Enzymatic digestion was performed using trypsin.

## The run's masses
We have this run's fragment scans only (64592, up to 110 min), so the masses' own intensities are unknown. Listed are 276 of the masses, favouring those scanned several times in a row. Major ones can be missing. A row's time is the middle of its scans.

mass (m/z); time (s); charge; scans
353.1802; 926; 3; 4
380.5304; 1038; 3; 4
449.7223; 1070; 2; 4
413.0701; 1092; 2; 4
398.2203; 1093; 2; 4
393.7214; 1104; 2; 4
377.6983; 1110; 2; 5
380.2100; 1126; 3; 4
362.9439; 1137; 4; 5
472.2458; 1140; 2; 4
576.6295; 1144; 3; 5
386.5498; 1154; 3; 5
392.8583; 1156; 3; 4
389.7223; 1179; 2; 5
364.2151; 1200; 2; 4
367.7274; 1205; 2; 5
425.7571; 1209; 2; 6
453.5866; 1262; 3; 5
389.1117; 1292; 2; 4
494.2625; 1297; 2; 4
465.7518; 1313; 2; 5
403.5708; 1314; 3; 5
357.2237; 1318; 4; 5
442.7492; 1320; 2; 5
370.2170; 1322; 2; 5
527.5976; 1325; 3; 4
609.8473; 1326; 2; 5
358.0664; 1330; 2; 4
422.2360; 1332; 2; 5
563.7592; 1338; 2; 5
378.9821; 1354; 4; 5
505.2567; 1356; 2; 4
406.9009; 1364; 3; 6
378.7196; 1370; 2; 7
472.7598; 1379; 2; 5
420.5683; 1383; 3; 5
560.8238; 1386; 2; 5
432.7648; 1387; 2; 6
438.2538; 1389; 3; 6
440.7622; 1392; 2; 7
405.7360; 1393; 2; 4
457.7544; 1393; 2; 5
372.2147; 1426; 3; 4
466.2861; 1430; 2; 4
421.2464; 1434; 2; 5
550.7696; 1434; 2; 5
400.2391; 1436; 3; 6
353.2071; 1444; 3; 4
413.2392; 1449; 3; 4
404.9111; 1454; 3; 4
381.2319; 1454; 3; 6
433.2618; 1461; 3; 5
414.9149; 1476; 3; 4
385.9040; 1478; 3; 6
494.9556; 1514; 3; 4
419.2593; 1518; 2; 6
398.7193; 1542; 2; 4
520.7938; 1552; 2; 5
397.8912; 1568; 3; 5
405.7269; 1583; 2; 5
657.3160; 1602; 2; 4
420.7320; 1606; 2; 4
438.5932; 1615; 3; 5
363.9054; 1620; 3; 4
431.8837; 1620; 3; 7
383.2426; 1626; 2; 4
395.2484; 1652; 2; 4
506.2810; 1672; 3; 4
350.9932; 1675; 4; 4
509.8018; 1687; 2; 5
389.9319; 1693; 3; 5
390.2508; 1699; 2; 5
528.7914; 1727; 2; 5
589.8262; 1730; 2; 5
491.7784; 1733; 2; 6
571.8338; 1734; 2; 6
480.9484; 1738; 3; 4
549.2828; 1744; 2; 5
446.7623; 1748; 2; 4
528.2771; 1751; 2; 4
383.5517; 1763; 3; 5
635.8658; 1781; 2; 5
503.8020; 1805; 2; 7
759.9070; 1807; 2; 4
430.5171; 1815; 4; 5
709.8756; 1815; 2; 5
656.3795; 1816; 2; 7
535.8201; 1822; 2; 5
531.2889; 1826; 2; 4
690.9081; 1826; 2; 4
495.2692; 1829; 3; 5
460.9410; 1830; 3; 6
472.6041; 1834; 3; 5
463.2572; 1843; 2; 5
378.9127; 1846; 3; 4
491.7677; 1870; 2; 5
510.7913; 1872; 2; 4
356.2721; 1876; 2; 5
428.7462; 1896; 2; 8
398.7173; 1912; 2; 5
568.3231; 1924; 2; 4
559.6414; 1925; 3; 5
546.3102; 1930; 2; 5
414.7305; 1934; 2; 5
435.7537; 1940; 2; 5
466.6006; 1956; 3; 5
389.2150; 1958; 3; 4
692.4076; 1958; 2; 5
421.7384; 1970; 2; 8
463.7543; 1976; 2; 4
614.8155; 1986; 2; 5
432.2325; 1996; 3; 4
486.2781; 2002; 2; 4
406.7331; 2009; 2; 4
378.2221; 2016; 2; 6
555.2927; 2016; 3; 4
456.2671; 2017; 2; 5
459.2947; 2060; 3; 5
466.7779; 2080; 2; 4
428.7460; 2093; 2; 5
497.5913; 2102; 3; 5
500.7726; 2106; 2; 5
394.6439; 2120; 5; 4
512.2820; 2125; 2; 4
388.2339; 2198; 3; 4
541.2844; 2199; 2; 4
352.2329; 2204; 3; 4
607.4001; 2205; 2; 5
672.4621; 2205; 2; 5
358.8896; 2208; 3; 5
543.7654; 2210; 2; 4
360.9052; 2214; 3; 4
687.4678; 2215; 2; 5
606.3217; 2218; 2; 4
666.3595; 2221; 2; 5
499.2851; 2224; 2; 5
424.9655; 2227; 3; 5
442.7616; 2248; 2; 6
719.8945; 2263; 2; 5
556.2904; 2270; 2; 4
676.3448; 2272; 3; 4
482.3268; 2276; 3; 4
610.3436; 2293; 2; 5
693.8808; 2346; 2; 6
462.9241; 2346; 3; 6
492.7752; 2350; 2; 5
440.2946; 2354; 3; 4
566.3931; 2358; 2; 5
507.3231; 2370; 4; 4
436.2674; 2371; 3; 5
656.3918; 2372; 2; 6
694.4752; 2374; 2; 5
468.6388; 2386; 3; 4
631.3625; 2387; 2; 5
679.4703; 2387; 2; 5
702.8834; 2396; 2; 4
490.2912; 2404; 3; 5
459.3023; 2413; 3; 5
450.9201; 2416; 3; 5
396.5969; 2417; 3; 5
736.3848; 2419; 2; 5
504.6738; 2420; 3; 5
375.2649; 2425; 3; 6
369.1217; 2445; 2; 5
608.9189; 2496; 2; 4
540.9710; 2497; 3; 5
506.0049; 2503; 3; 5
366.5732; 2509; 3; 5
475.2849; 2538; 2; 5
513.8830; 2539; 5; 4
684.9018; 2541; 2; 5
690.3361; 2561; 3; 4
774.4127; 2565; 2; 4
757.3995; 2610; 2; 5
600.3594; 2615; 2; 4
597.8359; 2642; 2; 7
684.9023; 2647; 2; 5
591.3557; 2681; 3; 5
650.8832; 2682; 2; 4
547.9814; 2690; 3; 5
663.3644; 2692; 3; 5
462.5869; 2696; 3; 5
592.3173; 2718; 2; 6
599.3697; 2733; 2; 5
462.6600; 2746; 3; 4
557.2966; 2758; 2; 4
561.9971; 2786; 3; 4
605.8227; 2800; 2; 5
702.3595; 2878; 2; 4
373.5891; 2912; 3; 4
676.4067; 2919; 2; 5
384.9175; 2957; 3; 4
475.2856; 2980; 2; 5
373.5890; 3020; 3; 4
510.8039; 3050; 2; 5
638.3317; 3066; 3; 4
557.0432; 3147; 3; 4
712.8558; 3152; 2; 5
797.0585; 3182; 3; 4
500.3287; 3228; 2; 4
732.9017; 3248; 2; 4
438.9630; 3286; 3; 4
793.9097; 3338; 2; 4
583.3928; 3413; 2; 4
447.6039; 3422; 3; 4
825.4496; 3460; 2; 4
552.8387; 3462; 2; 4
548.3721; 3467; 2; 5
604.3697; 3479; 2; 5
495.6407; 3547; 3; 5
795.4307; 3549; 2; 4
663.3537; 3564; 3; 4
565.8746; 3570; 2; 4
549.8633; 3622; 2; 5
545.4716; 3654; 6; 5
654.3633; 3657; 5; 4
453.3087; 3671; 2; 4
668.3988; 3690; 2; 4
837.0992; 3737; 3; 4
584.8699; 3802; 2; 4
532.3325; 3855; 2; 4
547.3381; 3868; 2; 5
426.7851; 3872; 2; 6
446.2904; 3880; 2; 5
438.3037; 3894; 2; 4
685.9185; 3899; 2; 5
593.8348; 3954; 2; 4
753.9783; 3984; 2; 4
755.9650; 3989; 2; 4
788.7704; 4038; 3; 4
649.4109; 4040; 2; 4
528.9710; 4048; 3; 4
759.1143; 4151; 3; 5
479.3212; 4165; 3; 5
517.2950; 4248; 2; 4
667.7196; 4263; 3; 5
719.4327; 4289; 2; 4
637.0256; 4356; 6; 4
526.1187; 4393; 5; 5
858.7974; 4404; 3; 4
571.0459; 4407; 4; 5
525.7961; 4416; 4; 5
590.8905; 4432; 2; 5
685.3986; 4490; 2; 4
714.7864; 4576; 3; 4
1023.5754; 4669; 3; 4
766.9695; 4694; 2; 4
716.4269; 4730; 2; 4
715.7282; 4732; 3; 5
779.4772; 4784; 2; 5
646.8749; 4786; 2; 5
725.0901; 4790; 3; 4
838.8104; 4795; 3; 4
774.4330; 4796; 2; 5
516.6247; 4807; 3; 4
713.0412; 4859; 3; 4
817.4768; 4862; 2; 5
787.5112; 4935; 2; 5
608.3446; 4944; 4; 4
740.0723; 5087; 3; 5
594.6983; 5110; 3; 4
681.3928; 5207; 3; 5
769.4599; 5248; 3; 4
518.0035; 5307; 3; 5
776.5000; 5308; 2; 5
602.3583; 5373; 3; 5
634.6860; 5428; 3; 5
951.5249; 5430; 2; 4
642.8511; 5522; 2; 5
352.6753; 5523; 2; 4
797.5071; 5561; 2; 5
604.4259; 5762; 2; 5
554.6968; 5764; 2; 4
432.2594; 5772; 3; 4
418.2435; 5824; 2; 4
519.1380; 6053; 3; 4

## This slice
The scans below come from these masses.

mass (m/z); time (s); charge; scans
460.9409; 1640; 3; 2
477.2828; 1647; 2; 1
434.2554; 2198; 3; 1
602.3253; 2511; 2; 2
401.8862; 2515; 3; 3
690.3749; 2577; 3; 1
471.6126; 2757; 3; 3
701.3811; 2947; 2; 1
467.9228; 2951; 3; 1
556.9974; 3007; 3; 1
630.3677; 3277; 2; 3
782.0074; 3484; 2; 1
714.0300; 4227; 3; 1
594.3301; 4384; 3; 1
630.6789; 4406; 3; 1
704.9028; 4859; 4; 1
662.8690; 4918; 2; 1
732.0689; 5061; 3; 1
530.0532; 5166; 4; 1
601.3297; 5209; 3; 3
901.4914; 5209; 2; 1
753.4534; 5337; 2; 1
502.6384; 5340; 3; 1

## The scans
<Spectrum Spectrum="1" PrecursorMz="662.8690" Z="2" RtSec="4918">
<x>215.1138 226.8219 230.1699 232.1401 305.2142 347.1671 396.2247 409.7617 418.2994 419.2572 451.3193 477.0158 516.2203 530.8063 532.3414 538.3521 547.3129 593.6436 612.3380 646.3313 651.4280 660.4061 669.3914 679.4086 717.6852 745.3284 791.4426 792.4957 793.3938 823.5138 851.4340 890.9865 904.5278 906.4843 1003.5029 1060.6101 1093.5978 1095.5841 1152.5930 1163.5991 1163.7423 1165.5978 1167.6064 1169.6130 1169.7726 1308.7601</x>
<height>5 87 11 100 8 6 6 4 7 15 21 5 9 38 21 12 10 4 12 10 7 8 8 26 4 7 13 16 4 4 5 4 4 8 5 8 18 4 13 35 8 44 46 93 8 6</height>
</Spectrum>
Ion assignments: y2 +GR 232.1401, y3 +D 347.1671, y5 +LW 646.3313, y6 +F 793.3938, y7 +L 906.4843, b1 +[+304.2071]-N 419.2572, b2 +L 532.3414, b3 +F 679.4086, b4 +L 792.4957, b6 +WD 1093.5978, y2-NH3 215.1138, y4-NH3 516.2203, tag ion 305.2142
Likeliest peptide: [+304.2071]-NLFLWDGR (0.99)

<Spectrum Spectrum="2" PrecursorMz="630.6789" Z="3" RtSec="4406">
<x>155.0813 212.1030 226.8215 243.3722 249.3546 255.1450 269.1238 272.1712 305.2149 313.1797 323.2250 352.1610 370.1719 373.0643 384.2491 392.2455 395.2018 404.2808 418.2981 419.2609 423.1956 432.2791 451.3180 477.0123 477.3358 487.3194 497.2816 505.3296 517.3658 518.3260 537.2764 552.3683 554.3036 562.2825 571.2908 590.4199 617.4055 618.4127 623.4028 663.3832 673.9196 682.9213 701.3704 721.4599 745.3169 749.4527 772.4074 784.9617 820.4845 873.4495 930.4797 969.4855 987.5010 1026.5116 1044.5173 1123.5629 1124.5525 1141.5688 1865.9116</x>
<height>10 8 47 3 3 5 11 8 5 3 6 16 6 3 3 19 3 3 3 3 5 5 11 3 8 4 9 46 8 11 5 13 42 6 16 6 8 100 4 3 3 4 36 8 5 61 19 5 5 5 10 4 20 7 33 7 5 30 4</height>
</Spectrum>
Ion assignments: y2 +PR 272.1712, y4 +PQ 497.2816, y5 +G 554.3036, y6 +F 701.3704, y7 +A 772.4074, y8 +T 873.4495, y9 +G 930.4797, y10 +G 987.5010, y11 +G 1044.5173, y12 +P 1141.5688, y12^2 571.2908, b1 +[+304.2071]-S 392.2455, b2 +I 505.3296, b3 +L 618.4127, b4 +M 749.4527, y2-NH3 255.1450, y5-NH3 537.2764, y10-H2O 969.4855, y11-H2O 1026.5116, y12-H2O 1123.5629, y12-NH3 1124.5525, y12-H2O^2 562.2825, b2-H2O 487.3194, a2 477.3358, a3 590.4199, a4 721.4599, internal PG 155.0813, internal PGG 212.1030, internal PGGG 269.1238, internal PGGGT 370.1719, tag ion 305.2149
Likeliest peptide: [+304.2071]-SILMPGGGTAFGPQPR (0.99)

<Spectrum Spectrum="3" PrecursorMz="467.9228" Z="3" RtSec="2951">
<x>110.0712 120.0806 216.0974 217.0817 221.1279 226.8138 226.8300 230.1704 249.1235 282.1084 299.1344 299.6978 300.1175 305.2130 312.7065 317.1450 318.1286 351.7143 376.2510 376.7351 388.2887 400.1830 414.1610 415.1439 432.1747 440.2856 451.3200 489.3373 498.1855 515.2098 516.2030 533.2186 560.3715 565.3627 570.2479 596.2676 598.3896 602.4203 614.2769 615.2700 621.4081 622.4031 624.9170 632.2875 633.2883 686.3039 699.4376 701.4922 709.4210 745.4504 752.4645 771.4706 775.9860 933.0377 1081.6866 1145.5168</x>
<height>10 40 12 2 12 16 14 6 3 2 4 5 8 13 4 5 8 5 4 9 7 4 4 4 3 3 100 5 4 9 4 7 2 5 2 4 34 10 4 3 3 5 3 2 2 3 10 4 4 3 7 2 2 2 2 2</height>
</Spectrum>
Ion assignments: y1 +K[+304.2071] 451.3200, y2 +F 598.3896, y2^2 299.6978, y3 +T 699.4376, b2 +TN 216.0974, b3 +T 317.1450, b5 +TD 533.2186, b6 +V 632.2875, y4-H2O 752.4645, y4-H2O^2 376.7351, b3-H2O 299.1344, b3-NH3 300.1175, b4-H2O 400.1830, b5-H2O 515.2098, b6-H2O 614.2769, b7-NH3 686.3039, internal TD 217.0817, internal TF-CO 221.1279, internal TF 249.1235, internal TTD 318.1286, internal NTTD 432.1747, immonium F 120.0806, tag ion 305.2130
Likeliest peptide: TNTTDVATFK[+304.2071] (0.99)

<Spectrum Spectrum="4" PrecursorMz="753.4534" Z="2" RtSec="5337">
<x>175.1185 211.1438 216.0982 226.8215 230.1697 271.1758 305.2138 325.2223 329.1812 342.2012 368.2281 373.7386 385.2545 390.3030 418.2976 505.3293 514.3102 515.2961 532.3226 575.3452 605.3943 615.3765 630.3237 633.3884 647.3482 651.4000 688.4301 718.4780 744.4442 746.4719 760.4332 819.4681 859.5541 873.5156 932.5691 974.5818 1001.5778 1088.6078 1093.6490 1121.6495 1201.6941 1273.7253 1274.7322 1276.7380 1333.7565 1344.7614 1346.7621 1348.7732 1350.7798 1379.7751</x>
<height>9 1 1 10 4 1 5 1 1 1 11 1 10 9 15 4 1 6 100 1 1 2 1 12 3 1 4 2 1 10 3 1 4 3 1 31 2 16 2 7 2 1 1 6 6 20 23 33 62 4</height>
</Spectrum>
Ion assignments: y1 +R 175.1185, y3 +PL 385.2545, y4 +F 532.3226, y5 +D 647.3482, y6 +L 760.4332, y7 +I 873.5156, y8 +Q 1001.5778, y9 +S 1088.6078, b1 +[+304.2071]-I 418.2976, b2 +S 505.3293, b3 +Q 633.3884, b4 +I 746.4719, b5 +L 859.5541, b6 +D 974.5818, b7 +F 1121.6495, y2-NH3 271.1758, y3-NH3 368.2281, y4-H2O 514.3102, y4-NH3 515.2961, y5-NH3 630.3237, b3-H2O 615.3765, a1 390.3030, a3 605.3943, a4 718.4780, a7 1093.6490, parent-H2O^2 744.4442, internal PL 211.1438, internal SQ 216.0982, internal SQI 329.1812, internal ILD 342.2012, tag ion 305.2138
Likeliest peptide: [+304.2071]-ISQILDFPLR (0.99)
Another precursor seems to contribute: [+304.2071]-GVNLPGVSIALPALAEK[+304.2071] (3+), giving b3 575.3452, y3 651.4000, b4 688.4301, y6 932.5691

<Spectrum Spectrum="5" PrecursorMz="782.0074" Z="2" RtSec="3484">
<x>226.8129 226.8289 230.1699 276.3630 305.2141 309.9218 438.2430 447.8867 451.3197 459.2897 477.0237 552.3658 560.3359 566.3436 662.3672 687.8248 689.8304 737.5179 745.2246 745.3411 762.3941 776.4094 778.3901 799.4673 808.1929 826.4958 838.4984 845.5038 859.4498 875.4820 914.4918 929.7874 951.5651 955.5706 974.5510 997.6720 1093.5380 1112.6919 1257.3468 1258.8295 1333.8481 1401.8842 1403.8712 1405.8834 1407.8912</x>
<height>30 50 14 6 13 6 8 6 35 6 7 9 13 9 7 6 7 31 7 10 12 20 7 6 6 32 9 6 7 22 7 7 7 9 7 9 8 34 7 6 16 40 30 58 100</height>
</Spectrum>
Ion assignments: no assignments
Likeliest peptide: unidentified

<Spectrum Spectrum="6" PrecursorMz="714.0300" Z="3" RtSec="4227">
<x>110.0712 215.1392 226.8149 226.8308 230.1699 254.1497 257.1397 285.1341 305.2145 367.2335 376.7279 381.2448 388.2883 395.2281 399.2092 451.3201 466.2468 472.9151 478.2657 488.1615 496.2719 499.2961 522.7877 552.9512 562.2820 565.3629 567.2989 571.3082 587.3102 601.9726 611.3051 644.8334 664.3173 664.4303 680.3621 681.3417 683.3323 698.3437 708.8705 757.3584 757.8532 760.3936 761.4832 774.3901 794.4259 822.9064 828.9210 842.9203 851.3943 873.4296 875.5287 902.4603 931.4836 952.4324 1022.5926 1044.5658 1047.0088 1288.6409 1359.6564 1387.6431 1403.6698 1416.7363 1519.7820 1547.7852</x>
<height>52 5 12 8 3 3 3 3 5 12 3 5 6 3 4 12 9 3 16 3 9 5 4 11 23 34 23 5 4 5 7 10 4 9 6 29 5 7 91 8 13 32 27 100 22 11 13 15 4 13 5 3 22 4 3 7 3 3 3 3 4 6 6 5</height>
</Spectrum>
Ion assignments: no assignments
Likeliest peptide: no reliable match
Seems to contain ions of: [+304.2071]-GHPRPEYFAGMHFFNPVNK[+304.2071] (4+), giving y1 451.3201, b2 499.2961, y2 565.3629, y3 664.4303, y4 761.4832, y5 875.5287, y6 1022.5926, b10 1416.7363

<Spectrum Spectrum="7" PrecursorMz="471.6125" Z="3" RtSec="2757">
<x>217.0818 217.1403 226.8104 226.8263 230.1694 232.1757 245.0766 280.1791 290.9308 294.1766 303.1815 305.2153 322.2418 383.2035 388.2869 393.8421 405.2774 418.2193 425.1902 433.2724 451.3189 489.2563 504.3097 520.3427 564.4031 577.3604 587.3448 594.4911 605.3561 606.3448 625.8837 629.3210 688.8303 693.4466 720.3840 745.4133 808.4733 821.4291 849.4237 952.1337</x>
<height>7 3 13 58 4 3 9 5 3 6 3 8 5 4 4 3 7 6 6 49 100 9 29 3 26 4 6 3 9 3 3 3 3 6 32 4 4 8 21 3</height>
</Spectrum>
Ion assignments: y1 +K[+304.2071] 451.3189, y2 +L 564.4031, y3 +E 693.4466, y4 +D 808.4733, b1 +[+304.2071]-Q 433.2724, b2 +A 504.3097, b3 +T 605.3561, b4 +D 720.3840, b5 +E 849.4237, b3-H2O 587.3448, a1 405.2774, a3 577.3604, a5 821.4291, internal TD 217.0818, internal DE 245.0766, tag ion 305.2153
Likeliest peptide: [+304.2071]-QATDELK[+304.2071] (0.99)

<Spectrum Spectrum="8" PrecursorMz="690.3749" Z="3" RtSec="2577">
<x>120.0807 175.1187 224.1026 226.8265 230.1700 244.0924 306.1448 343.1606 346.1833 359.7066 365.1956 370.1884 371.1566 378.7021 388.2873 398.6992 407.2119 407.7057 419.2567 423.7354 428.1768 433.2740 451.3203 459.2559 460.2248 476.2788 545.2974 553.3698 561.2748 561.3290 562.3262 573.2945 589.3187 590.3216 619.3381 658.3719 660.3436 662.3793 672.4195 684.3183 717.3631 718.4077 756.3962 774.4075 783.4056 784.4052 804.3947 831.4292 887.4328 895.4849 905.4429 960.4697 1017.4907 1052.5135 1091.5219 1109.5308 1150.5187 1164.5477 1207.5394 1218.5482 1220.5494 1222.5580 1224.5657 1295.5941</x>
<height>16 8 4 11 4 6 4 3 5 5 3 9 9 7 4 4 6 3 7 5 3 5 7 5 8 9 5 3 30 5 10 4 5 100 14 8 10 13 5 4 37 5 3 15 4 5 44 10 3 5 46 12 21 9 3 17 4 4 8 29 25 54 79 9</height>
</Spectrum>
Ion assignments: y1 +K[+304.2071] 451.3203, y5 895.4849, y12^2 783.4056, b1 +[+304.2071]-Q 433.2740, b3 +AD 619.3381, b4 +V 718.4077, y3-NH3 662.3793, y12-H2O^2 774.4075
Likeliest peptide: [+304.2071]-QADVQASAVSENNK[+304.2071] (0.90)
Another precursor seems to contribute: [+304.2071]-NGNPSGEGFTSGVTNNGR (3+), giving y1 175.1187, y3 346.1833, y4 460.2248, b2 476.2788, y5 561.2748, b3 590.3216, y6 660.3436, y7 717.3631, y8 804.3947, b6 831.4292, y9 905.4429, b7 960.4697, b8 1017.4907, y10 1052.5135, y11 1109.5308, y13 1295.5941

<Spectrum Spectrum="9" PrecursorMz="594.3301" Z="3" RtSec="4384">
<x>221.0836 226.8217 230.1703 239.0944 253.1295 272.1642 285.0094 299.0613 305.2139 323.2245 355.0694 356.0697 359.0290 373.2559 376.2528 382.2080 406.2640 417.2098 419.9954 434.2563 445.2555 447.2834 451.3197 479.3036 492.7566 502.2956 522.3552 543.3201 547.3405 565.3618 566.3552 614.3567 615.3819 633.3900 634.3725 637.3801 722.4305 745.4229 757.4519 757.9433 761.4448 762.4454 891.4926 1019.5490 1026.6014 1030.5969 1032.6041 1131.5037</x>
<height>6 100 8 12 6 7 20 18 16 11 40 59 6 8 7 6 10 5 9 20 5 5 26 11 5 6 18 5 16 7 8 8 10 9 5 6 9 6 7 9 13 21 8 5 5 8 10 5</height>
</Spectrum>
Ion assignments: y3 +VVR 373.2559, y4 +E 502.2956, y5 +I 615.3819, y7 +EF 891.4926, b1 +[+304.2071]-E 434.2563, b2 +L 547.3405, b3 +S 634.3725, y6-NH3 745.4229, a1 406.2640, tag ion 305.2139
Likeliest peptide: [+304.2071]-ELSQQEFIEVVR (0.99)

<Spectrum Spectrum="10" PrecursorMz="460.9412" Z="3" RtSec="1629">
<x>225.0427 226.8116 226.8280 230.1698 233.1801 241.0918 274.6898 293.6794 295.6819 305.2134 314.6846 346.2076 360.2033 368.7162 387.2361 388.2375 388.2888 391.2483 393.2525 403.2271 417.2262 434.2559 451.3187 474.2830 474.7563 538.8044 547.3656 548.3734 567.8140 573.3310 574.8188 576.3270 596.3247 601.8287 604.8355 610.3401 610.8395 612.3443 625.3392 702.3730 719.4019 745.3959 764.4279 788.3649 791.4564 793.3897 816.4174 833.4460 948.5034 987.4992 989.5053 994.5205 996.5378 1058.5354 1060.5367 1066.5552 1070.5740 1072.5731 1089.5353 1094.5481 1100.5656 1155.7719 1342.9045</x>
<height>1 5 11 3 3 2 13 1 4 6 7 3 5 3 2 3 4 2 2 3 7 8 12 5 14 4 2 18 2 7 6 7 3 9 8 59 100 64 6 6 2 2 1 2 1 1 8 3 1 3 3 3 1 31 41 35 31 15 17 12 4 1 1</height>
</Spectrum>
Ion assignments: y1 +K[+304.2071] 451.3187, y2 +P 548.3734, y2^2 274.6898, y5 +EGG 791.4564, b2^2 +[+304.2071]-RQ[+0.9840] 295.6819, b3 +E 719.4019, b3^2 360.2033, b5 +GG 833.4460, b5^2 417.2262, b2-NH3 573.3310, b3-NH3 702.3730, b5-NH3 816.4174, tag ion 305.2134
Likeliest peptide: [+304.2071]-RQ[+0.9840]EGGPK[+304.2071] (0.40); or anything else (0.60)

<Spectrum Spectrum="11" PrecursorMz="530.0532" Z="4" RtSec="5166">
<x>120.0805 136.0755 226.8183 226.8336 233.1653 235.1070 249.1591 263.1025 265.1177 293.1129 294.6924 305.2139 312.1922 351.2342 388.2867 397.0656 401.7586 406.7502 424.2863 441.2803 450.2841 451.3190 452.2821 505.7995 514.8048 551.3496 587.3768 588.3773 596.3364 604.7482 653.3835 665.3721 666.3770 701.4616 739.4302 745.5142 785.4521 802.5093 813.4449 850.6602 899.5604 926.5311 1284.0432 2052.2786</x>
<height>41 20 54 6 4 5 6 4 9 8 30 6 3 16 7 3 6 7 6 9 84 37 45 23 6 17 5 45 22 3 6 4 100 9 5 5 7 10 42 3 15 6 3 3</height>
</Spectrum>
Ion assignments: y1 +K[+304.2071] 451.3190, y2 +H 588.3773, y2^2 294.6924, y3 +L 701.4616, y3^2 351.2342, y4 +T 802.5093, y4^2 401.7586, y5 +P 899.5604, y5^2 450.2841, y6^2 +E 514.8048, y7^2 +Y 596.3364, b1 +[+304.2071]-F 452.2821, b2 +V 551.3496, b3 +D 666.3770, b4 +F 813.4449, b5 +L 926.5311, y5-H2O^2 441.2803, y6-H2O^2 505.7995, a1 424.2863, a4 785.4521, internal DF-CO 235.1070, internal DF 263.1025, internal YE-CO 265.1177, internal YE 293.1129, internal PTL 312.1922, immonium F 120.0805, immonium Y 136.0755, tag ion 305.2139
Likeliest peptide: [+304.2071]-FVDFLYEPTLHK[+304.2071] (0.99)

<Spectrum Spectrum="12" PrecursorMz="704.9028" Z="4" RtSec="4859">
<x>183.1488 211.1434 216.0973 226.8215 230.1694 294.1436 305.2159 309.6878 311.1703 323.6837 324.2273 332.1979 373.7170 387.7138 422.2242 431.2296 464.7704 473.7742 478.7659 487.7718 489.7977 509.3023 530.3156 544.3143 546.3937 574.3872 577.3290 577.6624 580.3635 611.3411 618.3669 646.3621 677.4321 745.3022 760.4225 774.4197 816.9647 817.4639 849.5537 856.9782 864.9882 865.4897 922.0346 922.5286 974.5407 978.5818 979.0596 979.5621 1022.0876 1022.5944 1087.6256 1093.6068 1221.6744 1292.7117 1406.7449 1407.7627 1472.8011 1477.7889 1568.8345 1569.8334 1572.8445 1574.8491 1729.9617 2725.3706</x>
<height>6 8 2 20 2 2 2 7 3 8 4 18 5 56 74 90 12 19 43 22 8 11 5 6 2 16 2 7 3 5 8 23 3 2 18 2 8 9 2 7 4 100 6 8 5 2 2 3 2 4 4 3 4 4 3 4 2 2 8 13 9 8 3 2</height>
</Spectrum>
Ion assignments: y2 +EK[+304.2071] 580.3635, y4 +LR 849.5537, y5 +E 978.5818, y5^2 489.7977, y6 +D 1093.6068, y7 +Q 1221.6744, y7^2 611.3411, y8 +A 1292.7117, y9 +N 1406.7449, y10^2 +L 760.4225, y11^2 +L 816.9647, y12 +P 1729.9617, y12^2 865.4897, y12^3 577.3290, y13^2 +I 922.0346, y15^2 +SL 1022.0876, b2 +[+304.2071]-FG 509.3023, b3 +H 646.3621, b3^2 323.6837, b4 +Q 774.4197, b4^2 387.7138, b5^2 +S 431.2296, b6 +L 974.5407, b6^2 487.7718, b7 +I 1087.6256, b7^2 544.3143, y12-NH3^2 856.9782, b5-H2O^2 422.2242, b6-H2O^2 478.7659, a3 618.3669, internal IP-CO 183.1488, internal IP 211.1434, internal QS 216.0973, internal LIP 324.2273, tag ion 305.2159, y11^2 iso1 817.4639, y13^2 iso1 922.5286, y15^2 iso1 1022.5944
Likeliest peptide: [+304.2071]-FGHQSLIPLLNAQDELREK[+304.2071] (0.50); or [+304.2071]-FGHQSIIPLLNAQDELREK[+304.2071] (0.50)
The sequence fits with Ile and with Leu.

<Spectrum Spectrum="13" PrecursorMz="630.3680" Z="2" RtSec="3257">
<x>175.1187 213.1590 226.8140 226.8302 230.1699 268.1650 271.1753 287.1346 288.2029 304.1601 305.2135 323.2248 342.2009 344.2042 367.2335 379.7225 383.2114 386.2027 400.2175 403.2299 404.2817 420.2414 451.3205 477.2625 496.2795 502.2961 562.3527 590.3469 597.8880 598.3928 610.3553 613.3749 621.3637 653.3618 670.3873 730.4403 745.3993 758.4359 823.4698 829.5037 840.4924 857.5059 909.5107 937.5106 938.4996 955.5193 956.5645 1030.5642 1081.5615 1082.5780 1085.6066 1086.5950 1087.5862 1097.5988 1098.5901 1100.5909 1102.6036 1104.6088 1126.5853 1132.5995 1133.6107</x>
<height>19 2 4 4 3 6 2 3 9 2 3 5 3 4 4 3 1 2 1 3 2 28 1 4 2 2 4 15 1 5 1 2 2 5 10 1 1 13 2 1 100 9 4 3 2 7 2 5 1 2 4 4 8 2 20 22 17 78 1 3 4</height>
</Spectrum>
Ion assignments: y1 +R 175.1187, y2 +E 304.1601, y3 +V 403.2299, y4 +V 502.2961, y6 +PA 670.3873, y8 +GI 840.4924, b1 +[+304.2071]-D 420.2414, b2 +G 477.2625, b3 +I 590.3469, b5 +PA 758.4359, b6 +V 857.5059, b7 +V 956.5645, b8 +E 1085.6066, y2-NH3 287.1346, y3-NH3 386.2027, y6-NH3 653.3618, y8-NH3 823.4698, a3 562.3527, a5 730.4403, a6 829.5037, parent-H2O^2 621.3637, internal GIP 268.1650, internal PAVV 367.2335, internal PAVVE 496.2795, tag ion 305.2135
Likeliest peptide: [+304.2071]-DGIPAVVER (0.99)

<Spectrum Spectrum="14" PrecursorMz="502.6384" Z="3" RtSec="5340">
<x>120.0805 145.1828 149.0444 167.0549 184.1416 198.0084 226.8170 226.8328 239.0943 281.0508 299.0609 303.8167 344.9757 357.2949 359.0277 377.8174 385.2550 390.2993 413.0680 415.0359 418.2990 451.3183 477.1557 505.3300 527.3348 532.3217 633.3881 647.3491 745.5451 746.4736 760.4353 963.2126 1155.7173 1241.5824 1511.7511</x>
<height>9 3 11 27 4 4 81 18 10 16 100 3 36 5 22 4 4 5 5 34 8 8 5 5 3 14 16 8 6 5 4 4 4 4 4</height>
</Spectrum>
Same neutral mass as scan 4, at another charge and at about the same time. Recurring here: scan 4's b1, b2, b3, b4, y3, y4, y5 and y6.
Ion assignments: y3 +PLR 385.2550, y4 +F 532.3217, y5 +D 647.3491, y6 +L 760.4353, b1 +[+304.2071]-I 418.2990, b2 +S 505.3300, b3 +Q 633.3881, b4 +I 746.4736, a1 390.2993, immonium F 120.0805
Likeliest peptide: [+304.2071]-ISQILDFPLR (0.99)

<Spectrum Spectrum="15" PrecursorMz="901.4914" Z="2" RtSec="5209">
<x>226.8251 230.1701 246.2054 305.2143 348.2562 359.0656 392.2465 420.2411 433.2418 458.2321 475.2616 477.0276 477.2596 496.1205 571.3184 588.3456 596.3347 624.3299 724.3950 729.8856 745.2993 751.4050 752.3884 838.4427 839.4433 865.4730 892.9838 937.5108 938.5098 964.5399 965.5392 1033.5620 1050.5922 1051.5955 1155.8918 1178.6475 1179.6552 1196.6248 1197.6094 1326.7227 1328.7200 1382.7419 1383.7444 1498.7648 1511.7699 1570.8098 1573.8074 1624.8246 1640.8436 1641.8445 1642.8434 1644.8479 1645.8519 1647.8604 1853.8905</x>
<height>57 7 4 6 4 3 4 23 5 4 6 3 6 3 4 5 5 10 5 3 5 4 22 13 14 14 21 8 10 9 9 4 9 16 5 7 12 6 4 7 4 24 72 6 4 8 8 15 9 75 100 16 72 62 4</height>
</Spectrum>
Ion assignments: y4 475.2616, y5 +L 588.3456, y6 +Y 751.4050, y7 +S 838.4427, y8 +V 937.5108, y9 +L 1050.5922, y10 +Q 1178.6475, y12 +GF 1382.7419, b1 +[+304.2071]-D 420.2411, b2 +G 477.2596, b3 +F 624.3299, b4 +Q 752.3884, b5 +L 865.4730, b6 +V 964.5399, y4-NH3 458.2321, y5-NH3 571.3184, b7-H2O 1033.5620, b8-H2O 1196.6248, b8-NH3 1197.6094, a1 392.2465, a3 596.3347, a4 724.3950, parent-NH3^2 892.9838, tag ion 305.2143, y8 iso1 938.5098, b6 iso1 965.5392
Likeliest peptide: [+304.2071]-DGFQLVSYLTQAR (0.99)

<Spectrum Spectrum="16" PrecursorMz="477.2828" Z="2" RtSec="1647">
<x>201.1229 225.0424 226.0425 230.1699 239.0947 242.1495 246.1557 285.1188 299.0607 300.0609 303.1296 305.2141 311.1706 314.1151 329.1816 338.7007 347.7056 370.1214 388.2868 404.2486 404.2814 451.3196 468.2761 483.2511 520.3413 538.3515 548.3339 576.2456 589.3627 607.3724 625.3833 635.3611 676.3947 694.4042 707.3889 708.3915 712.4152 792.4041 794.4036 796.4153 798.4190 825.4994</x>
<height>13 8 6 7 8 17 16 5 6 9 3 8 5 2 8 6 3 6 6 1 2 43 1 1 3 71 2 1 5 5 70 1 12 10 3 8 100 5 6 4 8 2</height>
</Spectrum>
Ion assignments: no assignments
Likeliest peptide: not identified

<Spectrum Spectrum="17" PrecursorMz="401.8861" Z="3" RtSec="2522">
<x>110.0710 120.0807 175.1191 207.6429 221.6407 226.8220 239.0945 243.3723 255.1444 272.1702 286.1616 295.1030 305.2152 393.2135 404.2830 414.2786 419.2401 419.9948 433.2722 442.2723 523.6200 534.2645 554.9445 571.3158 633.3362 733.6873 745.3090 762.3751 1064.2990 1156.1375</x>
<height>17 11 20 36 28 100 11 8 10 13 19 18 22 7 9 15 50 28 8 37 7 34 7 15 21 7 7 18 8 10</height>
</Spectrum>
Ion assignments: y1 +R 175.1191, y2 +P 272.1702, y3 +F 419.2401, y4 +D 534.2645, y5 +V 633.3362, y6 +E 762.3751, b1 +[+304.2071]-H 442.2723, b1^2 221.6407, b2 +E 571.3158, b2^2 286.1616, b4^2 +VD 393.2135, y2-NH3 255.1444, a1 414.2786, immonium H 110.0710, immonium F 120.0807, tag ion 305.2152
Likeliest peptide: [+304.2071]-HEVDFPR (0.99)

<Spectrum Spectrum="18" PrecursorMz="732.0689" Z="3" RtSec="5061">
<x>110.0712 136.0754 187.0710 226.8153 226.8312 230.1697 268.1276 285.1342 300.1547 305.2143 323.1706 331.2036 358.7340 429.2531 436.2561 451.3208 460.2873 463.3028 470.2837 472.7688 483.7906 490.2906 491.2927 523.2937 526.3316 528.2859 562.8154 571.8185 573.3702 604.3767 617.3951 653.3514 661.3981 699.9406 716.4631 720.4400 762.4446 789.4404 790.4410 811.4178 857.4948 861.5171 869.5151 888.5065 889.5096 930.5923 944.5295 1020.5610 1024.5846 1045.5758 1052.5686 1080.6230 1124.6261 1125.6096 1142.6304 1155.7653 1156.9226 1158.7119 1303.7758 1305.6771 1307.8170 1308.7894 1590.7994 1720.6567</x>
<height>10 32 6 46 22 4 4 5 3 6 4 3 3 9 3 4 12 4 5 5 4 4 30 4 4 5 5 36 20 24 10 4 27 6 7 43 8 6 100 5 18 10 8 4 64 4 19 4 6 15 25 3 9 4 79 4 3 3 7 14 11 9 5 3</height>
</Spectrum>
Ion assignments: y4 460.2873, y5 +L 573.3702, y6 +F 720.4400, y7 +H 857.4948, y7^2 429.2531, y8 +S 944.5295, y8^2 472.7688, y9 +T 1045.5758, y9^2 523.2937, y10 +P 1142.6304, y10^2 571.8185, y11^2 +Y 653.3514, b1 +[+304.2071]-W 491.2927, b2 +I 604.3767, b3 +G 661.3981, b4 +E 790.4410, b5 +V 889.5096, b6 +Y 1052.5686, b11^2 811.4178, y10-H2O 1124.6261, y10-NH3 1125.6096, y10-H2O^2 562.8154, a1 463.3028, a4 762.4446, a5 861.5171, internal GE 187.0710, internal HF 285.1342, internal IGE 300.1547, immonium H 110.0712, immonium Y 136.0754, tag ion 305.2143
Likeliest peptide: [+304.2071]-WIGEVYPTSHFLTIAR (0.99)

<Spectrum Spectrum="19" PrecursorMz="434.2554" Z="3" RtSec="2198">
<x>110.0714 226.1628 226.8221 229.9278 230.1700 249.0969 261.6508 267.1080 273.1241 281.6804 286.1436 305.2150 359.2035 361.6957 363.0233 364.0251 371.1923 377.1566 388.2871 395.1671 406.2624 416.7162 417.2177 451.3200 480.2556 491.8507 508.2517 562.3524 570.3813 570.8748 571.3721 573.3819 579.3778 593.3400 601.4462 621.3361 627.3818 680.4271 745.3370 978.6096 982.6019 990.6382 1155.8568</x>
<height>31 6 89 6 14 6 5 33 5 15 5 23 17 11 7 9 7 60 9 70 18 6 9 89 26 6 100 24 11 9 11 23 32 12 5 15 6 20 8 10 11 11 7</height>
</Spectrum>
Ion assignments: y1 +K[+304.2071] 451.3200, y1^2 226.1628, y2 +Q 579.3778, y3 +T 680.4271, b2 +HE 267.1080, b3 +Q 395.1671, b4 +L 508.2517, b5 +I 621.3361, b6^2 +T 361.6957, y2-NH3 562.3524, y2-NH3^2 281.6804, b2-H2O 249.0969, b3-H2O 377.1566, b7-H2O^2 416.7162, a4 480.2556, a5 593.3400, internal EQL 371.1923, immonium H 110.0714, tag ion 305.2150
Likeliest peptide: HEQLITQK[+304.2071] (0.99)

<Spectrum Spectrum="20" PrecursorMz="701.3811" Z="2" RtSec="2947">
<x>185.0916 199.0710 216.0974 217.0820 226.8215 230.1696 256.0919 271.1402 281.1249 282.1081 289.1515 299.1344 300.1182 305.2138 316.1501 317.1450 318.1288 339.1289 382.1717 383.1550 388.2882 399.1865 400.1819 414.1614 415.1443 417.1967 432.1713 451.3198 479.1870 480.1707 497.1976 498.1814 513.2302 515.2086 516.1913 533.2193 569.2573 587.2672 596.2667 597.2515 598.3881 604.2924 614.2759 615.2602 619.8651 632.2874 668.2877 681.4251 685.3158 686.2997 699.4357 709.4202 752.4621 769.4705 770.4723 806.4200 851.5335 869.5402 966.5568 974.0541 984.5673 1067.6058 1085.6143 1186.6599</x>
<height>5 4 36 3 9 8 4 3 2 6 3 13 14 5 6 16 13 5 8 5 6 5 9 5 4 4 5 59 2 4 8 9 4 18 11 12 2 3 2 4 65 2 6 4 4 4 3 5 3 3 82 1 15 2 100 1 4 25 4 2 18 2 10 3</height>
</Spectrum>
The same neutral mass as scan 3, in a different charge state and at about the same time. Recurring here: scan 3's b2, b3, b5, b6, y1, y2 and y3.
Ion assignments: y1 +K[+304.2071] 451.3198, y2 +F 598.3881, y3 +T 699.4357, y4 +A 770.4723, y5 +V 869.5402, y6 +D 984.5673, y7 +T 1085.6143, y8 +T 1186.6599, b2 +TN 216.0974, b3 +T 317.1450, b5 +TD 533.2193, b6 +V 632.2874, y3-H2O 681.4251, y4-H2O 752.4621, y5-H2O 851.5335, y6-H2O 966.5568, y7-H2O 1067.6058, b2-NH3 199.0710, b3-H2O 299.1344, b3-NH3 300.1182, b4-H2O 400.1819, b5-H2O 515.2086, b5-NH3 516.1913, b6-H2O 614.2759, b6-NH3 615.2602, b7-H2O 685.3158, b7-NH3 686.2997, a3 289.1515, a6 604.2924, internal TD 217.0820, internal TDV 316.1501, internal TTD 318.1288, internal TTDV 417.1967, internal NTTD 432.1713, tag ion 305.2138
Likeliest peptide: TNTTDVATFK[+304.2071] (0.99)

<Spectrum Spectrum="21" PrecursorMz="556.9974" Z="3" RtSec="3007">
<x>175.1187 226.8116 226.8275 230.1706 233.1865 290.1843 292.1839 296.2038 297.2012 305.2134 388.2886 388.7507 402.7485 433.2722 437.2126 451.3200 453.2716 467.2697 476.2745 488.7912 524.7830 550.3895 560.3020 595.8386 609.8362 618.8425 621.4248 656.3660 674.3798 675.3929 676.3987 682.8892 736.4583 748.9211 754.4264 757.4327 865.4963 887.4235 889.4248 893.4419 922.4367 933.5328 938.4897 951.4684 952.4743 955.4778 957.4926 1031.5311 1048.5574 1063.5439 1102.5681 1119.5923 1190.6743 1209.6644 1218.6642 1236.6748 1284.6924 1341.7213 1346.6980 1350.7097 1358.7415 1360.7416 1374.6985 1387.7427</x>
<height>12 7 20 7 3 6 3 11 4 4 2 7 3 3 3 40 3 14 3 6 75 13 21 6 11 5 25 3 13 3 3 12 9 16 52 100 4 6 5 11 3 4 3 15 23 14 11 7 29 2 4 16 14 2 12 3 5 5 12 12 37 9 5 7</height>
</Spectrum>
Ion assignments: y1 +K[+304.2071] 451.3200, y2 +V 550.3895, y3 +A 621.4248, y4 +D 736.4583, y5 +E 865.4963, b4^2 402.7485, b5 +E 933.5328, b5^2 467.2697, b6 +D 1048.5574, b6^2 524.7830, b7 +A 1119.5923, b7^2 560.3020, b8 +V 1218.6642, b8^2 609.8362, y8-H2O^2 595.8386, b3-NH3 674.3798, b6-NH3 1031.5311, b7-NH3 1102.5681, a8 1190.6743, tag ion 305.2134
Likeliest peptide: [+304.2071]-RETLEDAVK[+304.2071] (0.99)

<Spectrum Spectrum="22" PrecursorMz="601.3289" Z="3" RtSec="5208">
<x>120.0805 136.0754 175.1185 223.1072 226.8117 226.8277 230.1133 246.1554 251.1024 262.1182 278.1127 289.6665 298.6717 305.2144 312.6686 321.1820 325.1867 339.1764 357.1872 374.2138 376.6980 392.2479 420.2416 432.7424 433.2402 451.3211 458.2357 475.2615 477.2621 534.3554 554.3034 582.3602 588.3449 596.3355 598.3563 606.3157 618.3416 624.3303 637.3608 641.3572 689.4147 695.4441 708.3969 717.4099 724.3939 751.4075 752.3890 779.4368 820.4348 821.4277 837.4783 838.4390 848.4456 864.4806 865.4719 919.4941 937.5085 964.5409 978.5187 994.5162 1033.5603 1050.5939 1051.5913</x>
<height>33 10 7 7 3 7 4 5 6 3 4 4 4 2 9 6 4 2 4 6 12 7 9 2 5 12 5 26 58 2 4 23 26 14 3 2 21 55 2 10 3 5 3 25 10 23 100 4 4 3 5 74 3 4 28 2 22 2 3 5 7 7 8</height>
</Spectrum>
The same neutral mass as scan 15, in a different charge state and at about the same time. Recurring here: that scan's b5, b6, y4, y5, y6, y7, y8 and y9.
Ion assignments: y1 +R 175.1185, y2 +A 246.1554, y3 +Q 374.2138, y4 +T 475.2615, y5 +L 588.3449, y6 +Y 751.4075, y7 +S 838.4390, y8 +V 937.5085, y9 +L 1050.5939, b1 +[+304.2071]-D 420.2416, b2 +G 477.2621, b3 +F 624.3303, b4 +Q 752.3890, b5 +L 865.4719, b6 +V 964.5409, y3-NH3 357.1872, y4-NH3 458.2357, y7-H2O 820.4348, y8-H2O 919.4941, b3-H2O 606.3157, b5-NH3 848.4456, b7-H2O 1033.5603, a1 392.2479, a3 596.3355, a4 724.3939, a5 837.4783, internal SY-CO 223.1072, internal TQ 230.1133, internal SY 251.1024, immonium F 120.0805, immonium Y 136.0754, tag ion 305.2144, y9 iso1 1051.5913
Likeliest peptide: [+304.2071]-DGFQLVSYLTQAR (0.99)

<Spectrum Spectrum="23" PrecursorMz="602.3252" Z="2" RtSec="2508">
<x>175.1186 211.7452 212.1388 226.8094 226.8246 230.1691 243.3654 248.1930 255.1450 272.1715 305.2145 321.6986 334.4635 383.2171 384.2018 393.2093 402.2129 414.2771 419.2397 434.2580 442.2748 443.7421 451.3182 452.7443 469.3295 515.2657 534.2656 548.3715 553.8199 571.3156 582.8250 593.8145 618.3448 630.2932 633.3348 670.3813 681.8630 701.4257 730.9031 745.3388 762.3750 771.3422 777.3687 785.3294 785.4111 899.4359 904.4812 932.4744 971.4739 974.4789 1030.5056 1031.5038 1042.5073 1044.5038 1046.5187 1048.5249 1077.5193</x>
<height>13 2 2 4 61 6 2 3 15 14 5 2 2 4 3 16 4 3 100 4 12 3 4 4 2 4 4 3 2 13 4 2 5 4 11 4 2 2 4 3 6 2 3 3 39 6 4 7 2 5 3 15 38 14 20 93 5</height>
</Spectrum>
The same neutral mass as scan 17, in a different charge state and at about the same time. Recurring here: scan 17's b2, b4^2, y1, y2, y3, y4, y5 and y6.
Ion assignments: y1 +R 175.1186, y2 +P 272.1715, y3 +F 419.2397, y4 +D 534.2656, y5 +V 633.3348, y6 +E 762.3750, b1 +[+304.2071]-H 442.2748, b2 +E 571.3156, b3 +V 670.3813, b4 +D 785.4111, b4^2 393.2093, b5 +F 932.4744, b6^2 +P 515.2657, y2-NH3 255.1450, y3-NH3 402.2129, b4-H2O^2 384.2018, a1 414.2771, a5 904.4812, parent-NH3^2 593.8145, tag ion 305.2145
Likeliest peptide: [+304.2071]-HEVDFPR (0.99)

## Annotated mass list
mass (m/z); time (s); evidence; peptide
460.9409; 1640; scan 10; [+304.2071]-RQ[+0.9840]EGGPK[+304.2071] (only a guess)
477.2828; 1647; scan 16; unknown
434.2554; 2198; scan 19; HEQLITQK[+304.2071]
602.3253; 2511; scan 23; [+304.2071]-HEVDFPR
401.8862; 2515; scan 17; [+304.2071]-HEVDFPR
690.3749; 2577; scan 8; [+304.2071]-QADVQASAVSENNK[+304.2071]
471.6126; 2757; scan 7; [+304.2071]-QATDELK[+304.2071]
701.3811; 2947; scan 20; TNTTDVATFK[+304.2071]
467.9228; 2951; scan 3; TNTTDVATFK[+304.2071]
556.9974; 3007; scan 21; [+304.2071]-RETLEDAVK[+304.2071]
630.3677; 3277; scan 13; [+304.2071]-DGIPAVVER
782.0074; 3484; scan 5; unknown
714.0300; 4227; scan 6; unknown
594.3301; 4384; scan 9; [+304.2071]-ELSQQEFIEVVR
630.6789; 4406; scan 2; [+304.2071]-SILMPGGGTAFGPQPR
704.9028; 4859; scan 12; [+304.2071]-FGHQSLIPLLNAQDELREK[+304.2071] (I or L uncertain)
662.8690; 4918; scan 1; [+304.2071]-NLFLWDGR
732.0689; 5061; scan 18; [+304.2071]-WIGEVYPTSHFLTIAR
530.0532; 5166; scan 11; [+304.2071]-FVDFLYEPTLHK[+304.2071]
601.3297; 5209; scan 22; [+304.2071]-DGFQLVSYLTQAR
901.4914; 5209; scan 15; [+304.2071]-DGFQLVSYLTQAR
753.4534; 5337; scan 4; [+304.2071]-ISQILDFPLR
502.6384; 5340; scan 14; [+304.2071]-ISQILDFPLR